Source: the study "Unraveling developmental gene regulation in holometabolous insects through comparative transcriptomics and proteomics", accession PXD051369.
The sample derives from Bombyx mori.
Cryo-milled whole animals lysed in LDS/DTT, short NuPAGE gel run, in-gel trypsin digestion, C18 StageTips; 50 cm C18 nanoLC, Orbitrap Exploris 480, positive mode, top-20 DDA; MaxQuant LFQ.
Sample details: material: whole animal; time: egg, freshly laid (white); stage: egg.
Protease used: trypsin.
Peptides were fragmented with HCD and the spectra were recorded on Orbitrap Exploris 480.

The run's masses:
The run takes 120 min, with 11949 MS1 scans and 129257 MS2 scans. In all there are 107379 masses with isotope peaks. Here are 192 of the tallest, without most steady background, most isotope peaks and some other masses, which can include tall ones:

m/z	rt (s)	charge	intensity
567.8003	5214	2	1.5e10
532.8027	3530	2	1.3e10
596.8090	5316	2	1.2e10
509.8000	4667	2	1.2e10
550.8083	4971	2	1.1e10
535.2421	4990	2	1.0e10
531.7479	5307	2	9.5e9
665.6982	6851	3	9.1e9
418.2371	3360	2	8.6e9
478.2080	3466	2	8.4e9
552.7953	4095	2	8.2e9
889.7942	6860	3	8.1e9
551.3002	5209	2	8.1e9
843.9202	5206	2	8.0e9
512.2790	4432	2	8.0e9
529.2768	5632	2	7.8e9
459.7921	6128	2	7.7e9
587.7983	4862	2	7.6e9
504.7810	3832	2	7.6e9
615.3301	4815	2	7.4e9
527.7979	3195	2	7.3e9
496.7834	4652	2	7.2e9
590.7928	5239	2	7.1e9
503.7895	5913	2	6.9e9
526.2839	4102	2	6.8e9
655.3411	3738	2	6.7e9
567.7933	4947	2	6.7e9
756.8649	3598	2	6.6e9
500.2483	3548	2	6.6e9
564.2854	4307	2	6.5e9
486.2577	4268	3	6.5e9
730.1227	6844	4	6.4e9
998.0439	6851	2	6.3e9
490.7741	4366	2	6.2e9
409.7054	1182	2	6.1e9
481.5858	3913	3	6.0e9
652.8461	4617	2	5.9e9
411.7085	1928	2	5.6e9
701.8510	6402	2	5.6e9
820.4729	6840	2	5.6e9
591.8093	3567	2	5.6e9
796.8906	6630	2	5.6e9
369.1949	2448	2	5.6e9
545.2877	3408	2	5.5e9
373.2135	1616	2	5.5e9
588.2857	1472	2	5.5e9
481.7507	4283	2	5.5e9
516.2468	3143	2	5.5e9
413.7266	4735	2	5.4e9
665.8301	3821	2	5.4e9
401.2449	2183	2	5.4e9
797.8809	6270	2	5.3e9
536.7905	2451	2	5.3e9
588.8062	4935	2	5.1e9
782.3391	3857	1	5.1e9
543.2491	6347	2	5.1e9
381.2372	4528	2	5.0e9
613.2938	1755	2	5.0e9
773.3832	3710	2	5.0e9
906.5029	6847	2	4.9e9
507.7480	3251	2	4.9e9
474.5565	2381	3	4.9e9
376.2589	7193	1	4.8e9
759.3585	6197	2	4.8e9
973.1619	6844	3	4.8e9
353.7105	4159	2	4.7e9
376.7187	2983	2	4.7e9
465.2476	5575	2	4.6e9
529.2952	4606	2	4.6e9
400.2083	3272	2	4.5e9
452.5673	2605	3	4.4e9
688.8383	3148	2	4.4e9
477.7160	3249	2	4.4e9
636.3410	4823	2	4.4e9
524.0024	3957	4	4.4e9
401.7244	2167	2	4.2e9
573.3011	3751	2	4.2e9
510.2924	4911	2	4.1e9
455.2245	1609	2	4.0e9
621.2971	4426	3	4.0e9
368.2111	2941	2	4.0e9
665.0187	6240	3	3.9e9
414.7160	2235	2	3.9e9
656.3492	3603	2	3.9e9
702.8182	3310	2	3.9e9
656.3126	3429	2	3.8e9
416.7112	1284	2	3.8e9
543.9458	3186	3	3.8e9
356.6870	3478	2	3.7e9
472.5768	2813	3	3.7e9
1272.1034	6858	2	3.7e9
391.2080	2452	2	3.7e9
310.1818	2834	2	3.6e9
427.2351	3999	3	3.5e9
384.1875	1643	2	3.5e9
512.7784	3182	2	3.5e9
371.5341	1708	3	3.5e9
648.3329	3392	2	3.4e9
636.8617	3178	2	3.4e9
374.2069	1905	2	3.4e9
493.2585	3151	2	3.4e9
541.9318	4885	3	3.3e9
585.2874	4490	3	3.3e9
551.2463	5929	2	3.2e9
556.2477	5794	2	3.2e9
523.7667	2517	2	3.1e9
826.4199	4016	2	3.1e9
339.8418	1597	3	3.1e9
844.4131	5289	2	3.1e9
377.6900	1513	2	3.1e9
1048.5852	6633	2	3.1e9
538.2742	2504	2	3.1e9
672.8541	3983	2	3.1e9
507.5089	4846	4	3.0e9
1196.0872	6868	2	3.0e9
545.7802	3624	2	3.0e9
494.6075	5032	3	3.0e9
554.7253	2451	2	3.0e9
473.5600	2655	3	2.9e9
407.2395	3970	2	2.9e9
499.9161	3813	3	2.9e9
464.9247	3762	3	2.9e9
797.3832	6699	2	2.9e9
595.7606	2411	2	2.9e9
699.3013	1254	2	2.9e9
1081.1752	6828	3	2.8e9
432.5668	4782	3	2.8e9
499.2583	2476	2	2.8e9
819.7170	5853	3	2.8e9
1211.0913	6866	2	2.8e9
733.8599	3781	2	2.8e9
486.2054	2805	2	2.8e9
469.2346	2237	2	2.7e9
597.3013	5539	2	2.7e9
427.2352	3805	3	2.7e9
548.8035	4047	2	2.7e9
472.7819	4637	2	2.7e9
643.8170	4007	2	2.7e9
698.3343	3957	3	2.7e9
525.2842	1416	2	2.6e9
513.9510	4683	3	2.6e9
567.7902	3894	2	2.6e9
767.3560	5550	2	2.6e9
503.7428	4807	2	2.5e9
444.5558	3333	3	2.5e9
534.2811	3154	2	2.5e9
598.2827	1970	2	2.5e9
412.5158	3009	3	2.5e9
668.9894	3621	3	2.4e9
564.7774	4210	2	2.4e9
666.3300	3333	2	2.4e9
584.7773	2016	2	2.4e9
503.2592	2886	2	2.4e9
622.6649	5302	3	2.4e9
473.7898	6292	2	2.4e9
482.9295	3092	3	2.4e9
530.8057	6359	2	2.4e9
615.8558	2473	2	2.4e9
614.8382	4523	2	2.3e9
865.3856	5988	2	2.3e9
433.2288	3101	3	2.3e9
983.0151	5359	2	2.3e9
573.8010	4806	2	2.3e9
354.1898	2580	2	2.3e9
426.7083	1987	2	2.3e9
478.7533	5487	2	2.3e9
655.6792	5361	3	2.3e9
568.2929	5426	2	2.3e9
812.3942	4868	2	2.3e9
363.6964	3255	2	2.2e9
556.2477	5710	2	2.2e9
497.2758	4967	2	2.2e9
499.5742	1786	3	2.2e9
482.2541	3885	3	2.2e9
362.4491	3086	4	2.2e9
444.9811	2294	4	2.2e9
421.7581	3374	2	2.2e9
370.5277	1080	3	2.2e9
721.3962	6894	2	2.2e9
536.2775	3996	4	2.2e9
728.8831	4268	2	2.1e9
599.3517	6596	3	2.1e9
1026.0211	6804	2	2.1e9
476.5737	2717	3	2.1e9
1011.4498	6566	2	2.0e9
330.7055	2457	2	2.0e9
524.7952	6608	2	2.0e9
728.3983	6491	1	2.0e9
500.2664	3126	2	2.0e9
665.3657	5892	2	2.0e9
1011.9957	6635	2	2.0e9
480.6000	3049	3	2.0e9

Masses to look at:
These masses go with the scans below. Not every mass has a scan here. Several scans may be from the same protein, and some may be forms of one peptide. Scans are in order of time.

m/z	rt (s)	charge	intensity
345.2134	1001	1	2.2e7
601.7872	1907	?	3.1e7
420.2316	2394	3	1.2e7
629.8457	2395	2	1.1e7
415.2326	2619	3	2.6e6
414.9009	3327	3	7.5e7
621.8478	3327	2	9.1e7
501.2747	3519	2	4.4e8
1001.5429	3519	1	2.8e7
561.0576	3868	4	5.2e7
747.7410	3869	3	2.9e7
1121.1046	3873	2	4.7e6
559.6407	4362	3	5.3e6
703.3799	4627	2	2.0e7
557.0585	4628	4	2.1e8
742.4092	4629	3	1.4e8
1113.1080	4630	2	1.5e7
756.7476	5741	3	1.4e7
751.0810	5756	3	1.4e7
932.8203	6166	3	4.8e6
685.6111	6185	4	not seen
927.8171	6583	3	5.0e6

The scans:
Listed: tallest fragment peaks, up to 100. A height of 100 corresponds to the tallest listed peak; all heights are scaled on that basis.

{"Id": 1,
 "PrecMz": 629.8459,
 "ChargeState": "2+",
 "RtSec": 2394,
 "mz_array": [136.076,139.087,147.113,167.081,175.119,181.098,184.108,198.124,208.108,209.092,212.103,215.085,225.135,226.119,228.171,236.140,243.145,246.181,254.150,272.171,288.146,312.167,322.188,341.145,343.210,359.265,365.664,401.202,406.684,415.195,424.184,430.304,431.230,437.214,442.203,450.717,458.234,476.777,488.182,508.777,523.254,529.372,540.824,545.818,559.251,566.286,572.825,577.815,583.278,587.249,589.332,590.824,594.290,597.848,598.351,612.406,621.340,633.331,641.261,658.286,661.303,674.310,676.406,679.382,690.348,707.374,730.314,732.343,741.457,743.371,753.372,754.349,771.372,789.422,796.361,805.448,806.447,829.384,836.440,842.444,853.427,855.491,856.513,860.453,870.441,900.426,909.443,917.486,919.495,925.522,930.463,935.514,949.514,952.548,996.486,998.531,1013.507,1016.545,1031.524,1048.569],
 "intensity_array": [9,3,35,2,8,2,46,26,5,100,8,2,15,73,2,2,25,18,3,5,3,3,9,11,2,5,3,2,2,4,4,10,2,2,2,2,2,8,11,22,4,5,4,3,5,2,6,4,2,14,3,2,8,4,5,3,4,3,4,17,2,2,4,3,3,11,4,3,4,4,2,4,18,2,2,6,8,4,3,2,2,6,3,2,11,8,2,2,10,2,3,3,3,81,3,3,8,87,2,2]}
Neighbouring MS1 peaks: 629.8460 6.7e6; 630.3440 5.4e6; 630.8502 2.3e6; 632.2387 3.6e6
Candidates, best first: {"NKPNEM[Oxidation]VALVK": "99%"}
Protein: Apolipophorin protein (I, G1UIS8)
Annotation:
* 147.113 = y1
* 246.181 = y2
* 359.265 = y3
* 430.304 = y4
* 529.372 = y5
* 676.406 = y6
* 805.448 = y7
* 919.495 = y8
* 1016.545 = y9
* 508.777 = y9(2+)
* 572.825 = y10(2+)
* 243.145 = b2
* 583.278 = b5
* 730.314 = b6
* 365.664 = b6(2+)
* 829.384 = b7
* 415.195 = b7(2+)
* 900.426 = b8
* 450.717 = b8(2+)
* 1013.507 = b9
* 228.171 = y2-H2O
* 612.406 = y6-CH4SO
* 855.491 = y8-CH4SO
* 952.548 = y9-CH4SO
* 998.531 = y9-H2O
* 476.777 = y9-CH4SO(2+)
* 540.824 = y10-CH4SO(2+)
* 225.135 = b2-H2O
* 226.119 = b2-NH3
* 322.188 = b3-H2O
* 437.214 = b4-NH3
* 406.684 = b7-NH3(2+)
* 442.203 = b8-NH3(2+)
* 949.514 = b9-CH4SO
* 996.486 = b9-NH3
* 597.848 = parent-CH4SO(2+)
* 621.340 = parent-NH3(2+)
* 184.108 = internal PN-CO
* 212.103 = internal PN
* 341.145 = internal PNE
* 431.230 = internal M[Oxidation]VAL
* 488.182 = internal PNEM[Oxidation]
* 587.249 = internal PNEM[Oxidation]V
* 658.286 = internal PNEM[Oxidation]VA
* 598.351 = parent-CH4SO(2+) iso1

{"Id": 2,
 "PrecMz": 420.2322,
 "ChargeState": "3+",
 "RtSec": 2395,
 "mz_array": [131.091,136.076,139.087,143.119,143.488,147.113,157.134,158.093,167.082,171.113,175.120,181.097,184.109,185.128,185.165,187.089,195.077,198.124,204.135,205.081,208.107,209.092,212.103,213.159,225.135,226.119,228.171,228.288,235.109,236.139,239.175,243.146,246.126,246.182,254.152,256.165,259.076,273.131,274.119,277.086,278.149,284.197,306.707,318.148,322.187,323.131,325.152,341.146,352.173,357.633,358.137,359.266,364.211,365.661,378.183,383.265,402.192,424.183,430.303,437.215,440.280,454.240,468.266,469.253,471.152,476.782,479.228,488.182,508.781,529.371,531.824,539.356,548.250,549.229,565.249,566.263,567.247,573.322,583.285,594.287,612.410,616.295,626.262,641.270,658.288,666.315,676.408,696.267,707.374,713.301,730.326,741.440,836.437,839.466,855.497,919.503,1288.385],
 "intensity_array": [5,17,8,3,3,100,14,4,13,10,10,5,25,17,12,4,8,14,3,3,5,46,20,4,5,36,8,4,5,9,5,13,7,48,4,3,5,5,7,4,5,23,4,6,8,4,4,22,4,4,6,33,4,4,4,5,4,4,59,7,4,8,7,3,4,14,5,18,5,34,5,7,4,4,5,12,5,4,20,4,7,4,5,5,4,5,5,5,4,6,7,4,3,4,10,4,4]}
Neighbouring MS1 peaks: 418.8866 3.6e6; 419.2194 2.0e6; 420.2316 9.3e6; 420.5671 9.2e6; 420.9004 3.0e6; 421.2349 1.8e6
Same neutral mass as scan 1, at another charge and at about the same time. Shared peaks include that scan's y1, y2, y3, y4, y5, y6, y8 and y9(2+).
Candidates, best first: {"NKPNEM[Oxidation]VALVK": "99%"}
Protein: Apolipophorin protein (I, G1UIS8)
Annotation:
* 147.113 = y1
* 246.182 = y2
* 359.266 = y3
* 430.303 = y4
* 529.371 = y5
* 676.408 = y6
* 919.503 = y8
* 508.781 = y9(2+)
* 243.146 = b2
* 454.240 = b4
* 583.285 = b5
* 730.326 = b6
* 365.661 = b6(2+)
* 228.171 = y2-H2O
* 612.410 = y6-CH4SO
* 855.497 = y8-CH4SO
* 225.135 = b2-H2O
* 226.119 = b2-NH3
* 322.187 = b3-H2O
* 437.215 = b4-NH3
* 566.263 = b5-NH3
* 713.301 = b6-NH3
* 143.119 = internal VA-CO
* 157.134 = internal AL-CO
* 171.113 = internal VA
* 184.109 = internal PN-CO
* 185.128 = internal AL
* 185.165 = internal LV-CO
* 212.103 = internal PN
* 213.159 = internal LV
* 259.076 = internal EM[Oxidation]-H2O
* 277.086 = internal EM[Oxidation]
* 284.197 = internal VAL
* 318.148 = internal M[Oxidation]VA
* 341.146 = internal PNE
* 383.265 = internal VALV
* 488.182 = internal PNEM[Oxidation]
* 658.288 = internal PNEM[Oxidation]VA

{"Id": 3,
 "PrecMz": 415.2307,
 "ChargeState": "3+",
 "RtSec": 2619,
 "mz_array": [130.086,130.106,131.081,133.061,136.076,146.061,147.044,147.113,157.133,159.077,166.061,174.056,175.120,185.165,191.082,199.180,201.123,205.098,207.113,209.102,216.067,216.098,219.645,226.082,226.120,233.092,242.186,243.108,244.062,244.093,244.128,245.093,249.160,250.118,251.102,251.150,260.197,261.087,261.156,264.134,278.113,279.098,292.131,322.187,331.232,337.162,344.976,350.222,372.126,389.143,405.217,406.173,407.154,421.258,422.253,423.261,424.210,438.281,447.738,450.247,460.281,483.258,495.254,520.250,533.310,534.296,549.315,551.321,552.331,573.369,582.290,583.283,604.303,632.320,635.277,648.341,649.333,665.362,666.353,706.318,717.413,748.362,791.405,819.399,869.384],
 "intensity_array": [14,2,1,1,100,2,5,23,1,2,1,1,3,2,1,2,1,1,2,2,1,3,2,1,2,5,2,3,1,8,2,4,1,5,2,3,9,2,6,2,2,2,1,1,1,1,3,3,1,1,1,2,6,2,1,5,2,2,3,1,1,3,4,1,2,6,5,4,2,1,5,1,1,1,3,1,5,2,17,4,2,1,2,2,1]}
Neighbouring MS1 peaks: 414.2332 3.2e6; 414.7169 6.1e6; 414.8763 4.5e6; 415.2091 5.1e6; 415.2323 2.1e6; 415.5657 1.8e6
Candidates, best first: {"VLHAQISAYNK": "98%"}
Protein: Apolipophorin protein (I, G1UIS8)
Annotation:
* 147.113 = y1
* 261.156 = y2
* 131.081 = y2(2+)
* 495.254 = y4
* 582.290 = y5
* 447.738 = y8(2+)
* 350.222 = b3
* 421.258 = b4
* 549.315 = b5
* 130.086 = y1-NH3
* 244.128 = y2-NH3
* 483.258 = b9-H2O(2+)
* 185.165 = a2
* 159.077 = internal SA
* 201.123 = internal IS
* 209.102 = internal HA
* 250.118 = internal YN-CO
* 251.150 = internal LH
* 278.113 = internal YN
* 322.187 = internal LHA
* 337.162 = internal HAQ
* 450.247 = internal LHAQ
* 136.076 = Y immonium

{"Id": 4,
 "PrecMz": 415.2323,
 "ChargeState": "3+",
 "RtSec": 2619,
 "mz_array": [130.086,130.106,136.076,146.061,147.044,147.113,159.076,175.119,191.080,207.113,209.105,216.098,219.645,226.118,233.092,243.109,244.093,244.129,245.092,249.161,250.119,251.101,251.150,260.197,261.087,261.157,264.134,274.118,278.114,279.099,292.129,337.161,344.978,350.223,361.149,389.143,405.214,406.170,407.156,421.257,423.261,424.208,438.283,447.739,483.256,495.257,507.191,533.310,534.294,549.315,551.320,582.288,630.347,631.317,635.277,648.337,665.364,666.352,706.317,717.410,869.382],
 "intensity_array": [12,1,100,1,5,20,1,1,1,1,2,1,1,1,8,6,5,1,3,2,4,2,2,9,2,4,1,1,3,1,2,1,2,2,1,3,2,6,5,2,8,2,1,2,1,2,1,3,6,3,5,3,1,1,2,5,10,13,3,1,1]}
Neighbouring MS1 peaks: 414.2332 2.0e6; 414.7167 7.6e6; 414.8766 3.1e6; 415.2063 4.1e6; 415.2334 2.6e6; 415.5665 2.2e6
Same precursor as scan 3 and at about the same time. Shared peaks include scan 3's b3, b4, b5, y1, y2, y4, y5 and y8(2+).
Candidates, best first: {"VLHAQISAYNK": "99%"}
Protein: Apolipophorin protein (I, G1UIS8)
Annotation:
* 147.113 = y1
* 261.157 = y2
* 495.257 = y4
* 582.288 = y5
* 447.739 = y8(2+)
* 350.223 = b3
* 421.257 = b4
* 549.315 = b5
* 130.086 = y1-NH3
* 244.129 = y2-NH3
* 159.076 = internal SA
* 209.105 = internal HA
* 250.119 = internal YN-CO
* 251.150 = internal LH
* 278.114 = internal YN
* 337.161 = internal HAQ
* 136.076 = Y immonium

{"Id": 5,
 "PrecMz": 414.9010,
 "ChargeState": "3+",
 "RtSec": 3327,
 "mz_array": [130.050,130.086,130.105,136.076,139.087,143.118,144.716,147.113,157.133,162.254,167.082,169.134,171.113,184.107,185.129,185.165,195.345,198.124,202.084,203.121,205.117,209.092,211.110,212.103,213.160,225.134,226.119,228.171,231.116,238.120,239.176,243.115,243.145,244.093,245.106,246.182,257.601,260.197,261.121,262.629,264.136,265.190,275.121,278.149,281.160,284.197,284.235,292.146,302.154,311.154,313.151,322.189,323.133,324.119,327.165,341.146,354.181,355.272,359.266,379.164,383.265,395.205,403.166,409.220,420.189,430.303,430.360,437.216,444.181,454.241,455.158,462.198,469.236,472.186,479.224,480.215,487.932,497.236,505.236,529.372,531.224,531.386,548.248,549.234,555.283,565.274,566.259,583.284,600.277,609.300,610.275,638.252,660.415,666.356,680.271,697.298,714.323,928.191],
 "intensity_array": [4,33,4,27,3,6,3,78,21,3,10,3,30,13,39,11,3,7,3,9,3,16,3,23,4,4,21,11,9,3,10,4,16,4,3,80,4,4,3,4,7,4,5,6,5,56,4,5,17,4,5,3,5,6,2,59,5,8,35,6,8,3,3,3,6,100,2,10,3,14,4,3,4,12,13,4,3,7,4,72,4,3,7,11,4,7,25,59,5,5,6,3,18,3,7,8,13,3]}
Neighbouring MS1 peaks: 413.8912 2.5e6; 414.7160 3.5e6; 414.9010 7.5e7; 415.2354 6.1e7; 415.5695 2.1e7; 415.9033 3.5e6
Compared with scan 2, the neutral mass is about 15.99 Da lighter. The peaks in common include scan 2's b2, b4, b5, y1, y2, y3, y4 and y5. Moved by the same mass: scan 2's b6 to 714.323, y6 to 660.415.
Candidates, best first: {"NKPNEMVALVK": "99%"}
Protein: Apolipophorin protein (I, G1UIS8)
Annotation:
* 147.113 = y1
* 246.182 = y2
* 359.266 = y3
* 430.303 = y4
* 529.372 = y5
* 265.190 = y5(2+)
* 660.415 = y6
* 243.145 = b2
* 454.241 = b4
* 583.284 = b5
* 292.146 = b5(2+)
* 714.323 = b6
* 130.086 = y1-NH3
* 228.171 = y2-H2O
* 225.134 = b2-H2O
* 226.119 = b2-NH3
* 322.189 = b3-H2O
* 437.216 = b4-NH3
* 565.274 = b5-H2O
* 566.259 = b5-NH3
* 697.298 = b6-NH3
* 143.118 = internal VA-CO
* 157.133 = internal AL-CO
* 171.113 = internal VA
* 184.107 = internal PN-CO
* 185.129 = internal AL
* 185.165 = internal LV-CO
* 203.121 = internal MV-CO
* 212.103 = internal PN
* 213.160 = internal LV
* 231.116 = internal MV
* 244.093 = internal NE
* 284.197 = internal VAL
* 302.154 = internal MVA
* 323.133 = internal PNE-H2O
* 341.146 = internal PNE
* 383.265 = internal VALV
* 472.186 = internal PNEM

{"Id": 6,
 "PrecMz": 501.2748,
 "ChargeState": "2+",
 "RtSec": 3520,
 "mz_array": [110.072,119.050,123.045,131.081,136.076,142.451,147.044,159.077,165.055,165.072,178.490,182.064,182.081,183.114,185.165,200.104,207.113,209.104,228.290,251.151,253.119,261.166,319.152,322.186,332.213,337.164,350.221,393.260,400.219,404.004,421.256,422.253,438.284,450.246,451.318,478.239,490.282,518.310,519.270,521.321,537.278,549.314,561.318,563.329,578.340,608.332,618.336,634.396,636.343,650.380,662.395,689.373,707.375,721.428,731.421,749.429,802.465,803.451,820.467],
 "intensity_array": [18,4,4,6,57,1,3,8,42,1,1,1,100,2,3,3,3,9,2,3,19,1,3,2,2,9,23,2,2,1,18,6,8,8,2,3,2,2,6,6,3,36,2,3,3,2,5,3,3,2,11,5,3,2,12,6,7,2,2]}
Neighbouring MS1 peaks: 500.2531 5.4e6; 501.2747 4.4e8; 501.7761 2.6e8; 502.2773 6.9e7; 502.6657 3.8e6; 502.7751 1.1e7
Compared with scan 3, the neutral mass is about 242.14 Da lighter. Shared peaks include that scan's b3, b4 and b5. Moved by the same mass: that scan's y4 to 253.119 (y2 here).
Candidates, best first: {"VLHAQISAY": "99%"}
Protein: Apolipophorin protein (I, G1UIS8)
Annotation:
* 182.081 = y1
* 253.119 = y2
* 350.221 = b3
* 421.256 = b4
* 549.314 = b5
* 662.395 = b6
* 749.429 = b7
* 820.467 = b8
* 332.213 = b3-H2O
* 731.421 = b7-H2O
* 802.465 = b8-H2O
* 803.451 = b8-NH3
* 185.165 = a2
* 393.260 = a4
* 521.321 = a5
* 131.081 = internal SA-CO
* 159.077 = internal SA
* 200.104 = internal AQ
* 209.104 = internal HA
* 251.151 = internal LH
* 322.186 = internal LHA
* 337.164 = internal HAQ
* 400.219 = internal AQIS
* 450.246 = internal LHAQ
* 110.072 = H immonium
* 136.076 = Y immonium

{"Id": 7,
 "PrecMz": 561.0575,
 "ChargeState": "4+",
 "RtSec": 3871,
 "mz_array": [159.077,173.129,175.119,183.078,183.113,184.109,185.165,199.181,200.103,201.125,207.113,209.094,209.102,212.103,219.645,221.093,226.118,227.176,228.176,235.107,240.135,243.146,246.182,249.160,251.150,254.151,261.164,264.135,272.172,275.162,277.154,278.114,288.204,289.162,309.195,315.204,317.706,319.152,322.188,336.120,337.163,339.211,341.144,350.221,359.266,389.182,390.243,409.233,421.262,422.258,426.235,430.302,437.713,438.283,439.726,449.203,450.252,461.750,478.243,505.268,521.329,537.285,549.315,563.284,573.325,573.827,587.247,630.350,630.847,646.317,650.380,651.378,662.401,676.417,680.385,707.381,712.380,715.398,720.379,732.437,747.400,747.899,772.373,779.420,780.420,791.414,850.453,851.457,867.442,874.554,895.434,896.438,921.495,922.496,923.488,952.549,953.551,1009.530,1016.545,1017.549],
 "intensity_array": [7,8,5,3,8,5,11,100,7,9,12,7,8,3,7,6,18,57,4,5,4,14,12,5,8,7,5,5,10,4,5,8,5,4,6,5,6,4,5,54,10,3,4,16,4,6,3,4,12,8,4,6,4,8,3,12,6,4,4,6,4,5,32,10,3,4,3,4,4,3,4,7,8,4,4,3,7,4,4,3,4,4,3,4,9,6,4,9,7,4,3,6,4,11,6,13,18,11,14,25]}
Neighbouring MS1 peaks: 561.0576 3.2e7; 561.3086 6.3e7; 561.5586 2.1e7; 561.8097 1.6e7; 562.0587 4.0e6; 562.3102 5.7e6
Against scan 1, this peptide measures about 982.52 Da heavier. Shared peaks include scan 1's y2, y3, y4, y6 and y9.
Candidates, best first: {"VLHAQISAYNKPNEM[Oxidation]VALVK": "90%"}
Protein: Apolipophorin protein (I, G1UIS8)
Annotation:
* 246.182 = y2
* 359.266 = y3
* 430.302 = y4
* 676.417 = y6
* 1016.545 = y9
* 350.221 = b3
* 421.262 = b4
* 549.315 = b5
* 275.162 = b5(2+)
* 662.401 = b6
* 409.233 = b11(3+)
* 952.549 = y9-CH4SO
* 185.165 = a2

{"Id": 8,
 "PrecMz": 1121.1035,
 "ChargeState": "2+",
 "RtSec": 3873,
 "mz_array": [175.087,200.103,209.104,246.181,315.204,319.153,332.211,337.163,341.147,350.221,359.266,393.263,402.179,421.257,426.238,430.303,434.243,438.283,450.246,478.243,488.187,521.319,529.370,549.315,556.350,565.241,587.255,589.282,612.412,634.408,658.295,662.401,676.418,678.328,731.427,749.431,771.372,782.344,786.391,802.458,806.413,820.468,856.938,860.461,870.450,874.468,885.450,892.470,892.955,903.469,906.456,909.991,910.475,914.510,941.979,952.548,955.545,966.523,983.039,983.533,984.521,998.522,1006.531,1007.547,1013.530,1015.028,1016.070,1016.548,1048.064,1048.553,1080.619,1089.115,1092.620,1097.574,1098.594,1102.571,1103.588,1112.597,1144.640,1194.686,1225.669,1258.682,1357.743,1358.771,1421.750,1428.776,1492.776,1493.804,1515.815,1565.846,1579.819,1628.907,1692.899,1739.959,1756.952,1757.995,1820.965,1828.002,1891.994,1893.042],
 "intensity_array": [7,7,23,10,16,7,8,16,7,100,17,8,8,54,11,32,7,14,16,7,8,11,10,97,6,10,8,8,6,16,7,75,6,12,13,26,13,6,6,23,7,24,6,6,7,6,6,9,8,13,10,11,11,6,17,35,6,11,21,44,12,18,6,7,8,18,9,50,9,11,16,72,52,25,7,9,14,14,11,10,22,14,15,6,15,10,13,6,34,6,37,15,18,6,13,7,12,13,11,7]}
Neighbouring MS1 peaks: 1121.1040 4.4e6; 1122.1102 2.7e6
Same neutral mass as scan 7, at another charge and at about the same time. Shared peaks include that scan's b3, b4, b5, b6, y2, y3, y4 and y9.
Candidates, best first: {"VLHAQISAYNKPNEM[Oxidation]VALVK": "99%"}
Protein: Apolipophorin protein (I, G1UIS8)
Annotation:
* 246.181 = y2
* 359.266 = y3
* 430.303 = y4
* 529.370 = y5
* 1016.548 = y9
* 1144.640 = y10
* 1258.682 = y11
* 1421.750 = y12
* 1492.776 = y13
* 1579.819 = y14
* 1692.899 = y15
* 1820.965 = y16
* 1891.994 = y17
* 1015.028 = y18(2+)
* 350.221 = b3
* 421.257 = b4
* 549.315 = b5
* 662.401 = b6
* 749.431 = b7
* 820.468 = b8
* 983.533 = b9
* 1097.574 = b10
* 1225.669 = b11
* 906.456 = b16(2+)
* 941.979 = b17(2+)
* 998.522 = b18(2+)
* 1048.064 = b19(2+)
* 612.412 = y6-CH4SO
* 952.548 = y9-CH4SO
* 1194.686 = y11-CH4SO
* 1357.743 = y12-CH4SO
* 1515.815 = y14-CH4SO
* 1628.907 = y15-CH4SO
* 1756.952 = y16-CH4SO
* 1828.002 = y17-CH4SO
* 983.039 = y18-CH4SO(2+)
* 332.211 = b3-H2O
* 731.427 = b7-H2O
* 802.458 = b8-H2O
* 393.263 = a4
* 521.319 = a5
* 634.408 = a6
* 1089.115 = parent-CH4SO(2+)
* 1112.597 = parent-NH3(2+)
* 200.103 = internal AQ
* 209.104 = internal HA
* 337.163 = internal HAQ
* 341.147 = internal PNE
* 450.246 = internal LHAQ

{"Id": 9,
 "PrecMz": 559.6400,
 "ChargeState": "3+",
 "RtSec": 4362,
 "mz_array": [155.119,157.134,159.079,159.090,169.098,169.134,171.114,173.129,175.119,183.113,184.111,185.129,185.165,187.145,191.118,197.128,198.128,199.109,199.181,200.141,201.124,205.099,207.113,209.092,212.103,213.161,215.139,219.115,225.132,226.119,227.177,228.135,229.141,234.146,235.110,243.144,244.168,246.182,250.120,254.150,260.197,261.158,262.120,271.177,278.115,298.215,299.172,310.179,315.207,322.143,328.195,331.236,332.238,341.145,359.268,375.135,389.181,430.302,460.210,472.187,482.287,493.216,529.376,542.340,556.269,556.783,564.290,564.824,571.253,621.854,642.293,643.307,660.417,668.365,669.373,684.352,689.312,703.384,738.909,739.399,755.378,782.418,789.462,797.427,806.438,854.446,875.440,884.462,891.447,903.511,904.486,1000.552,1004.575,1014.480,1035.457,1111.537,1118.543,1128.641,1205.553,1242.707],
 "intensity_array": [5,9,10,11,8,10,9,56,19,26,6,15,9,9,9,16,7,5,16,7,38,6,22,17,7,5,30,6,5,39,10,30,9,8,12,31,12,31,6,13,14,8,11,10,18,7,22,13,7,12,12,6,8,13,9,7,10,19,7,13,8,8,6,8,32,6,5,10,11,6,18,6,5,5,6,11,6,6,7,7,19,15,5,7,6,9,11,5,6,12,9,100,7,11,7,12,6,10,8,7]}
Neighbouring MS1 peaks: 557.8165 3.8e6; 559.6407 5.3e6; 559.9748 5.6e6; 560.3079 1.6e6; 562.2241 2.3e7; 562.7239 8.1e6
Against scan 5, the neutral mass is about 434.22 Da heavier. The peaks in common include that scan's y2, y3, y4, y5 and y6.
Candidates, best first: {"ISAYNKPNEMVALVK": "99%"}
Protein: Apolipophorin protein (I, G1UIS8)
Annotation:
* 246.182 = y2
* 359.268 = y3
* 430.302 = y4
* 529.376 = y5
* 660.417 = y6
* 789.462 = y7
* 903.511 = y8
* 1000.552 = y9
* 1128.641 = y10
* 564.824 = y10(2+)
* 1242.707 = y11
* 621.854 = y11(2+)
* 703.384 = y12(2+)
* 738.909 = y13(2+)
* 782.418 = y14(2+)
* 201.124 = b2
* 183.113 = b2-H2O
* 254.150 = b3-H2O
* 173.129 = a2
* 244.168 = a3
* 322.143 = internal SAY
* 341.145 = internal PNE
* 375.135 = internal NEM
* 472.187 = internal PNEM
* 642.293 = internal PNEMVA

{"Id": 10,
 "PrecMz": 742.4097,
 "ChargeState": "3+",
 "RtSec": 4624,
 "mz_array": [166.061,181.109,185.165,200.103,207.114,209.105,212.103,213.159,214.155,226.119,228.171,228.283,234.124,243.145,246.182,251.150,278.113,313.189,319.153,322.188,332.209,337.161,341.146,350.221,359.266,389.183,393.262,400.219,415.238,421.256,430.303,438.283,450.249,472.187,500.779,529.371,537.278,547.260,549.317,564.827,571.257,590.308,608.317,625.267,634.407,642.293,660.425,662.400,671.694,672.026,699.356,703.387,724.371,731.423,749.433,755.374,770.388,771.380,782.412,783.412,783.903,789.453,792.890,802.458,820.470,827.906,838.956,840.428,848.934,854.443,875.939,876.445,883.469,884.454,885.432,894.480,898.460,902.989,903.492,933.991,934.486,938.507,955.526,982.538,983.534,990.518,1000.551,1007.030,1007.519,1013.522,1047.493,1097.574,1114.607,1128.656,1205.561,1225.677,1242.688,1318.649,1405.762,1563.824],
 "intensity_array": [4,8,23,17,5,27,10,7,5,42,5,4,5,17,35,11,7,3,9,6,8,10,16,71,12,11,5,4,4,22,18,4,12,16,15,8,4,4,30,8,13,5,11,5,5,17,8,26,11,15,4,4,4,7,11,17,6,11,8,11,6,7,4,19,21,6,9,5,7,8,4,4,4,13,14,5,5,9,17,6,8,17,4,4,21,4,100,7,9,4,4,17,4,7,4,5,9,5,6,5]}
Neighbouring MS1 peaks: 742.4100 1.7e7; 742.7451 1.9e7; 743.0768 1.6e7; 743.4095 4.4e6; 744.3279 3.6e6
Relative to scan 8, the neutral mass is about 15.99 Da lighter. Recurring here: scan 8's b8, b9, b10, b11, y2, y3, y4 and y5. Shifted by that mass, divided by the ion's charge: that scan's b16(2+) to 898.460, b17(2+) to 933.991, b18(2+) to 990.518, y9 to 1000.551, y10 to 1128.656.
Candidates, best first: {"VLHAQISAYNKPNEMVALVK": "99%"}
Protein: Apolipophorin protein (I, G1UIS8)
Annotation:
* 246.182 = y2
* 359.266 = y3
* 430.303 = y4
* 529.371 = y5
* 789.453 = y7
* 903.492 = y8
* 1000.551 = y9
* 500.779 = y9(2+)
* 1128.656 = y10
* 564.827 = y10(2+)
* 1242.688 = y11
* 1405.762 = y12
* 703.387 = y12(2+)
* 1563.824 = y14
* 782.412 = y14(2+)
* 838.956 = y15(2+)
* 902.989 = y16(2+)
* 938.507 = y17(2+)
* 1007.030 = y18(2+)
* 671.694 = y18(3+)
* 213.159 = b2
* 350.221 = b3
* 421.256 = b4
* 549.317 = b5
* 662.400 = b6
* 749.433 = b7
* 820.470 = b8
* 983.534 = b9
* 1097.574 = b10
* 1225.677 = b11
* 783.412 = b14(2+)
* 848.934 = b15(2+)
* 898.460 = b16(2+)
* 933.991 = b17(2+)
* 990.518 = b18(2+)
* 228.171 = y2-H2O
* 982.538 = y9-H2O
* 894.480 = y16-NH3(2+)
* 332.209 = b3-H2O
* 731.423 = b7-H2O
* 802.458 = b8-H2O
* 840.428 = b15-NH3(2+)
* 185.165 = a2
* 393.262 = a4
* 634.407 = a6
* 181.109 = internal HA-CO
* 200.103 = internal AQ
* 209.105 = internal HA
* 212.103 = internal PN
* 243.145 = internal NK
* 251.150 = internal LH
* 278.113 = internal YN
* 313.189 = internal AQI
* 322.188 = internal LHA
* 337.161 = internal HAQ
* 341.146 = internal PNE
* 400.219 = internal AQIS
* 415.238 = internal MVAL
* 450.249 = internal LHAQ
* 472.187 = internal PNEM
* 571.257 = internal PNEMV
* 642.293 = internal PNEMVA
* 672.026 = y18(3+) iso1
* 934.486 = b17(2+) iso1

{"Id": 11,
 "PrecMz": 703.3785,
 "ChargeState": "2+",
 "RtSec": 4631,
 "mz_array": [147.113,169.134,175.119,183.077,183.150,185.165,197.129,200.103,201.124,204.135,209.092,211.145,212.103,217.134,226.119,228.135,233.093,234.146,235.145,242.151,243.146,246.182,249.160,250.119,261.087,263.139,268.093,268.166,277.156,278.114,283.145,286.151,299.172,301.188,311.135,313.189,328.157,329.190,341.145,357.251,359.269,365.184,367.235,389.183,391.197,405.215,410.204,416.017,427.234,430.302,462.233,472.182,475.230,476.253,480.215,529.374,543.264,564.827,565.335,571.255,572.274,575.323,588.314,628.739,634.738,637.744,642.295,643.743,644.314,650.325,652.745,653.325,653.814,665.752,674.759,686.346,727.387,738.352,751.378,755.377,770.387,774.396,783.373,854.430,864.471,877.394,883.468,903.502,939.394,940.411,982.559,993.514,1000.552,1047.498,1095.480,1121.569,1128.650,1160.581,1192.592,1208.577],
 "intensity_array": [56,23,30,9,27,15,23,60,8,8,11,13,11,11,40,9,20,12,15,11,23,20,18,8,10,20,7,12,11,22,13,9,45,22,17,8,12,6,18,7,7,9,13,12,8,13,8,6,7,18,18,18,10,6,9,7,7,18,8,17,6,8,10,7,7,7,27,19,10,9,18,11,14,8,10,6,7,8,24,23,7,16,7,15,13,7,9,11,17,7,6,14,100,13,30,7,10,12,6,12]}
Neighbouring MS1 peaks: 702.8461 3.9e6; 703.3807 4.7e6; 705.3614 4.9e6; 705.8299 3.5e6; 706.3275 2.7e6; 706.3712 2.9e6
Relative to scan 5, the neutral mass is about 163.06 Da heavier. The peaks in common include scan 5's y1, y2, y3, y4 and y5. Moved by the same mass: that scan's b6 to 877.394 (b7 here).
Candidates, best first: {"YNKPNEMVALVK": "99%"}
Protein: Apolipophorin protein (I, G1UIS8)
Annotation:
* 147.113 = y1
* 246.182 = y2
* 359.269 = y3
* 430.302 = y4
* 529.374 = y5
* 903.502 = y8
* 1000.552 = y9
* 1128.650 = y10
* 564.827 = y10(2+)
* 278.114 = b2
* 877.394 = b7
* 1047.498 = b9
* 1160.581 = b10
* 261.087 = b2-NH3
* 389.183 = b3-NH3
* 480.215 = b8-NH3(2+)
* 572.274 = b10-NH3(2+)
* 250.119 = a2
* 341.145 = internal PNE
* 571.255 = internal PNEMV
* 642.295 = internal PNEMVA

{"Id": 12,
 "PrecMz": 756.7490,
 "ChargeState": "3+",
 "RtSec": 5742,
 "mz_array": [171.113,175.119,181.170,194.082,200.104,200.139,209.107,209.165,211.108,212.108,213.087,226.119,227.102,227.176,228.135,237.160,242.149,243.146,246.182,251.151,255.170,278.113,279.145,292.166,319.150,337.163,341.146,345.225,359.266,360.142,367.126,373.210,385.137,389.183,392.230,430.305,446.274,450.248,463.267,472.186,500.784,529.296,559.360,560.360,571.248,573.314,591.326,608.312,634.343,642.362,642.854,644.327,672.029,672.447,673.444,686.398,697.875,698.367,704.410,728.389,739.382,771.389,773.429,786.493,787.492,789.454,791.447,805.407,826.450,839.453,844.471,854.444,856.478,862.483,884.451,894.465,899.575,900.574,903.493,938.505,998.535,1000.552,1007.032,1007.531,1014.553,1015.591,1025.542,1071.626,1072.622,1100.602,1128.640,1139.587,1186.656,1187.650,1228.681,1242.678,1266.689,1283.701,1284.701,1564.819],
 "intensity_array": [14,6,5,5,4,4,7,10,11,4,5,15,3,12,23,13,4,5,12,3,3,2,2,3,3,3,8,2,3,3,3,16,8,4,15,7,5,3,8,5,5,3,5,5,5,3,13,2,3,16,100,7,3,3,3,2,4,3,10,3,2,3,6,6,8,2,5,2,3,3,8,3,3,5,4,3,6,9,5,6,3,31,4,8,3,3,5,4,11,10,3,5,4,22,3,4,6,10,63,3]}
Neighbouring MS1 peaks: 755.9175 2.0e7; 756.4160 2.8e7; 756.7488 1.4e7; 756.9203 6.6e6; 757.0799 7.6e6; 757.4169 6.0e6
Candidates, best first: {"[Carbamyl]-VLHAQISAYNKPNEMVALVK": "35%"}
Protein: Apolipophorin protein (I, G1UIS8), if the peptide is right
Annotation:
* 246.182 = y2
* 359.266 = y3
* 430.305 = y4
* 789.454 = y7
* 903.493 = y8
* 1000.552 = y9
* 500.784 = y9(2+)
* 1128.640 = y10
* 1242.678 = y11
* 938.505 = y17(2+)
* 1007.032 = y18(2+)
* 894.465 = y16-NH3(2+)
* 998.535 = y18-NH3(2+)
* 1007.531 = y18(2+) iso1

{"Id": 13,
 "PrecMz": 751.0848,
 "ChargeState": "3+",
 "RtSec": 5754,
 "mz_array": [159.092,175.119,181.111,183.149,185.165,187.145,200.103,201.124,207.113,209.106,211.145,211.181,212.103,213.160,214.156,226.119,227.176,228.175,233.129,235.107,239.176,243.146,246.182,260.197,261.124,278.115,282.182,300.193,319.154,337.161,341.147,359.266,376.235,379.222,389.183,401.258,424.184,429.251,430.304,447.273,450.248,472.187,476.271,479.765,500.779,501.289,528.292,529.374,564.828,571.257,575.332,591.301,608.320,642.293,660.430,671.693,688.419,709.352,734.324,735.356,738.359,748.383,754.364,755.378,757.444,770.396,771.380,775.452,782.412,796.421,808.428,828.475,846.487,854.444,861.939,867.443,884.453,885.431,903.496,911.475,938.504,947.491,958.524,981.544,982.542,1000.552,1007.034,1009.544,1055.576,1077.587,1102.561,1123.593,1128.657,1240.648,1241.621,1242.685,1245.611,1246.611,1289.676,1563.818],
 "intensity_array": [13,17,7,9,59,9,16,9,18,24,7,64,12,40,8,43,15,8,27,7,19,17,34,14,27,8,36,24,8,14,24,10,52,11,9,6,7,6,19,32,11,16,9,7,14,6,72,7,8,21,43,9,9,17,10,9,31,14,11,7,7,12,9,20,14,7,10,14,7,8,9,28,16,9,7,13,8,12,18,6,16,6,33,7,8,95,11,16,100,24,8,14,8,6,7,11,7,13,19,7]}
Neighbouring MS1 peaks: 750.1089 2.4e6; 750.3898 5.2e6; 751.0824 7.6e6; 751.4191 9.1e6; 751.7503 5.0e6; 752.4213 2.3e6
Compared with scan 10, the neutral mass is about 26.03 Da heavier. The peaks in common include scan 10's y10, y10(2+), y11, y14, y14(2+), y17(2+), y18(2+) and y18(3+). Moved by the same mass: that scan's b4 to 447.273, b5 to 575.332, b6 to 688.419, b7 to 775.452, b8 to 846.487.
Candidates, best first: {"[Delta:H(2)C(2)]-VLHAQISAYNKPNEMVALVK": "85%"}
Protein: Apolipophorin protein (I, G1UIS8)
Annotation:
* 246.182 = y2
* 359.266 = y3
* 430.304 = y4
* 529.374 = y5
* 903.496 = y8
* 1000.552 = y9
* 500.779 = y9(2+)
* 1128.657 = y10
* 564.828 = y10(2+)
* 1242.685 = y11
* 1563.818 = y14
* 782.412 = y14(2+)
* 938.504 = y17(2+)
* 1007.034 = y18(2+)
* 671.693 = y18(3+)
* 239.176 = b2
* 376.235 = b3
* 447.273 = b4
* 575.332 = b5
* 688.419 = b6
* 775.452 = b7
* 846.487 = b8
* 1009.544 = b9
* 1123.593 = b10
* 796.421 = b14(2+)
* 861.939 = b15(2+)
* 911.475 = b16(2+)
* 982.542 = y9-H2O
* 757.444 = b7-H2O
* 379.222 = b7-H2O(2+)
* 828.475 = b8-H2O
* 211.181 = a2
* 337.161 = internal HAQ
* 341.147 = internal PNE
* 450.248 = internal LHAQ
* 472.187 = internal PNEM
* 571.257 = internal PNEMV
* 642.293 = internal PNEMVA

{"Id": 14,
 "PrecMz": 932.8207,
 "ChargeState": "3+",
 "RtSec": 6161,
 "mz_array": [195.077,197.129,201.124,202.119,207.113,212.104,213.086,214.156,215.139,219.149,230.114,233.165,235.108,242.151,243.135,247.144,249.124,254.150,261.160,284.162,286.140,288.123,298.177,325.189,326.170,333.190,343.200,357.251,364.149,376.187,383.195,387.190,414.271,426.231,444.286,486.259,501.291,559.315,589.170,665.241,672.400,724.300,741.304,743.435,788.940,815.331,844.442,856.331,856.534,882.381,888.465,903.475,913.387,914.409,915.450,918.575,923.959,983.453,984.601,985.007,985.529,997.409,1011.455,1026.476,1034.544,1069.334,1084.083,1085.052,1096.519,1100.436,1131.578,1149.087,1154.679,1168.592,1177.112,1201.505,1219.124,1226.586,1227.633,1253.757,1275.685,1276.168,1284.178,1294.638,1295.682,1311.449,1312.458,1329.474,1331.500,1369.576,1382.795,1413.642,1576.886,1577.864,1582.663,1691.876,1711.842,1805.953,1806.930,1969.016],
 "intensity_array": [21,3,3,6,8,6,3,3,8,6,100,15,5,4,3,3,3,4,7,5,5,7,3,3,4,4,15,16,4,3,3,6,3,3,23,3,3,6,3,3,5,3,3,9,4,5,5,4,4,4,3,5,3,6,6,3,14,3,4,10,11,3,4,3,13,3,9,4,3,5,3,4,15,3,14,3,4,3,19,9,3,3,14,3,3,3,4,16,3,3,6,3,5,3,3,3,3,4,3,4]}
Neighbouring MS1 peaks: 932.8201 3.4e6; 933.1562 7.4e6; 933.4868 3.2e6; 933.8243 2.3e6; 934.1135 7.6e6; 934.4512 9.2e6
Candidates, best first: {"TQLTGEVVYNDH[Carbamidomethyl]EVGLQIALDSPIK": "90%"}
Protein: Apolipophorin protein (I, G1UIS8)
Annotation:
* 357.251 = y3
* 444.286 = y4
* 559.315 = y5
* 672.400 = y6
* 743.435 = y7
* 856.534 = y8
* 1154.679 = y11
* 1253.757 = y12
* 1382.795 = y13
* 1576.886 = y14
* 788.940 = y14(2+)
* 1691.876 = y15
* 1805.953 = y16
* 903.475 = y16(2+)
* 1969.016 = y17
* 985.007 = y17(2+)
* 1034.544 = y18(2+)
* 1084.083 = y19(2+)
* 1177.112 = y21(2+)
* 1227.633 = y22(2+)
* 1284.178 = y23(2+)
* 230.114 = b2
* 343.200 = b3
* 1219.124 = y22-NH3(2+)
* 1275.685 = y23-NH3(2+)
* 212.104 = b2-H2O
* 213.086 = b2-NH3
* 325.189 = b3-H2O
* 326.170 = b3-NH3
* 426.231 = b4-H2O
* 1168.592 = b21-NH3(2+)
* 202.119 = a2
* 197.129 = internal LT-H2O
* 214.156 = internal QL-CO
* 215.139 = internal LT
* 242.151 = internal QL
* 286.140 = internal GEV
* 288.123 = internal TGE
* 298.177 = internal SPI
* 387.190 = internal TGEV

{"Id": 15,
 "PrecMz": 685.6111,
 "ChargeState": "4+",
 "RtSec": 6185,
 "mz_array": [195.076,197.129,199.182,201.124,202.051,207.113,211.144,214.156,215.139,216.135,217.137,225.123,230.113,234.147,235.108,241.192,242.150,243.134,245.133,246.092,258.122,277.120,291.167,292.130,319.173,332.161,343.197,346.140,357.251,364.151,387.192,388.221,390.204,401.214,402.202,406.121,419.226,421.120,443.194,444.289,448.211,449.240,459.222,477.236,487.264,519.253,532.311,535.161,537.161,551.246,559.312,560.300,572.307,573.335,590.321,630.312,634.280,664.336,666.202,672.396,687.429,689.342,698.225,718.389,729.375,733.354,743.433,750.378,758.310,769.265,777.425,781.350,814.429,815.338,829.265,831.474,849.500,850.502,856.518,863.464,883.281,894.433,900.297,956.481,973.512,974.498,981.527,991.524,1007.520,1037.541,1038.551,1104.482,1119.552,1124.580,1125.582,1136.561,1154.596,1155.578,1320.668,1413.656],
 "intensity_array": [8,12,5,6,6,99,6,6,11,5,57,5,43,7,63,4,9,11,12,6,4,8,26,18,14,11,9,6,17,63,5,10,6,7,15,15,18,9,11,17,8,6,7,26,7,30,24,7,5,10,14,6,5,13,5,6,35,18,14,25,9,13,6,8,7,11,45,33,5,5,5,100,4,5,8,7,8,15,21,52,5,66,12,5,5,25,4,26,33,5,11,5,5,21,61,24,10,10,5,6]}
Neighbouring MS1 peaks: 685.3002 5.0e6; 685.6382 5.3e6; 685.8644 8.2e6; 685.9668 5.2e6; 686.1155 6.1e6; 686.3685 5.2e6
Against scan 14, the neutral mass is about 57.02 Da lighter. The peaks in common include scan 14's b2, b3, y3, y4, y5, y6, y7 and y8. Shifted by that mass, divided by the ion's charge: that scan's y17(2+) to 956.481.
Candidates, best first: {"TQLTGEVVYNDHEVGLQIALDSPIK": "99%"}
Protein: Apolipophorin protein (I, G1UIS8)
Annotation:
* 357.251 = y3
* 444.289 = y4
* 559.312 = y5
* 672.396 = y6
* 743.433 = y7
* 856.518 = y8
* 956.481 = y17(2+)
* 230.113 = b2
* 343.197 = b3
* 630.312 = b6
* 729.375 = b7
* 991.524 = b9
* 973.512 = b9-H2O
* 974.498 = b9-NH3
Probably mixed in: SFELLFDAEGSR, 2+, precursor 685.83. Ions: b2 235.108, y3 319.173, b3 364.151, b4 477.236, y5 519.253, b5 590.321, y6 634.280, y7 781.350, y8 894.433, y9 1007.520, y10 1136.561

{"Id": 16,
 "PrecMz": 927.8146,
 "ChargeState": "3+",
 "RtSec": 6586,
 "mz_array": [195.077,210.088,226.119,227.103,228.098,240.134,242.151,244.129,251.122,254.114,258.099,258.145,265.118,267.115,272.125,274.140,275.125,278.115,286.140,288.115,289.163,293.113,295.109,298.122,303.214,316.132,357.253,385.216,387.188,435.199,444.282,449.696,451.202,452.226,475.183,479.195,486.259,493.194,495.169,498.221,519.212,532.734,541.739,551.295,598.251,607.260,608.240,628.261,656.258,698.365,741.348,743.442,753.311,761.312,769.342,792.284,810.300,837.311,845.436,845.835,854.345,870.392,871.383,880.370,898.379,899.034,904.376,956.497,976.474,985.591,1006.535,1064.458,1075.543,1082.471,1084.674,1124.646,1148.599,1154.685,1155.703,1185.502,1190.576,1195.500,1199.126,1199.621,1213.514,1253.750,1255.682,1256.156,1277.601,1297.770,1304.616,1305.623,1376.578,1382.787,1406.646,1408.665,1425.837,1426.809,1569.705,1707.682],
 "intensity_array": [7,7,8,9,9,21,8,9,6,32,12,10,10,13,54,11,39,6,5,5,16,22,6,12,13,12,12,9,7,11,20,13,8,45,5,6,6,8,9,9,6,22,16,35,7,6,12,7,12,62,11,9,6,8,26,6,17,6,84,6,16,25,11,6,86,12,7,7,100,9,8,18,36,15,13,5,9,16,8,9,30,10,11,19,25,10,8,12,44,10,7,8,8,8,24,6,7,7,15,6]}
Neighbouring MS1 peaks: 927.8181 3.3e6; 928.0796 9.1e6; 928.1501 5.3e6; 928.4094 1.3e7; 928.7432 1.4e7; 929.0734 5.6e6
Candidates, best first: {"[Acetyl]-TQLTGEVVYNDHEVGLQIALDSPIK": "40%"}
Protein: Apolipophorin protein (I, G1UIS8), if the peptide is right
Annotation:
* 357.253 = y3
* 444.282 = y4
* 743.442 = y7
* 1154.685 = y11
* 1253.750 = y12
* 1382.787 = y13
* 956.497 = y17(2+)
* 1148.599 = y21(2+)
* 1199.126 = y22(2+)
* 1255.682 = y23(2+)
* 272.125 = b2
* 385.216 = b3
* 486.259 = b4
* 254.114 = b2-H2O
* 244.129 = a2
* 1199.621 = y22(2+) iso1

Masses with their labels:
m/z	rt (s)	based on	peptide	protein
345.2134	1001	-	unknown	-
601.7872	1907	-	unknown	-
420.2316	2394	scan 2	NKPNEM[Oxidation]VALVK	I
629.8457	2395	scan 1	NKPNEM[Oxidation]VALVK	I
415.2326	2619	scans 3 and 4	VLHAQISAYNK	I
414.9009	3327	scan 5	NKPNEMVALVK	I
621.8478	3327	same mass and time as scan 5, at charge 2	NKPNEMVALVK	I
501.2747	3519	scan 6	VLHAQISAY	I
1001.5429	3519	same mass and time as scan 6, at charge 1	VLHAQISAY	I
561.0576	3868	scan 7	VLHAQISAYNKPNEM[Oxidation]VALVK	I
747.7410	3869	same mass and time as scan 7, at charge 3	VLHAQISAYNKPNEM[Oxidation]VALVK	I
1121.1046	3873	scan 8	VLHAQISAYNKPNEM[Oxidation]VALVK	I
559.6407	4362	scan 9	ISAYNKPNEMVALVK	I
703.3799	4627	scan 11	YNKPNEMVALVK	I
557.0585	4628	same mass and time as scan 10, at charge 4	VLHAQISAYNKPNEMVALVK	I
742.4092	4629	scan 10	VLHAQISAYNKPNEMVALVK	I
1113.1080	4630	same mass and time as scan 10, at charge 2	VLHAQISAYNKPNEMVALVK	I
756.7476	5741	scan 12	[Carbamyl]-VLHAQISAYNKPNEMVALVK (only a guess)	I, if the peptide is right
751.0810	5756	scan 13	[Delta:H(2)C(2)]-VLHAQISAYNKPNEMVALVK	I
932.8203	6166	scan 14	TQLTGEVVYNDH[Carbamidomethyl]EVGLQIALDSPIK	I
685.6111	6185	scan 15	TQLTGEVVYNDHEVGLQIALDSPIK	I
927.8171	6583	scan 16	[Acetyl]-TQLTGEVVYNDHEVGLQIALDSPIK (only a guess)	I, if the peptide is right

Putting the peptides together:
- Scans 1, 2, 3, 4, 5, 6, 7, 8, 9, 10, 11, 13, 14 and 15: 7 peptides of Apolipophorin protein (I, G1UIS8). These scans cover residues 1030-1074 of its 3317 residues. Scans 12 and 16 may belong here too.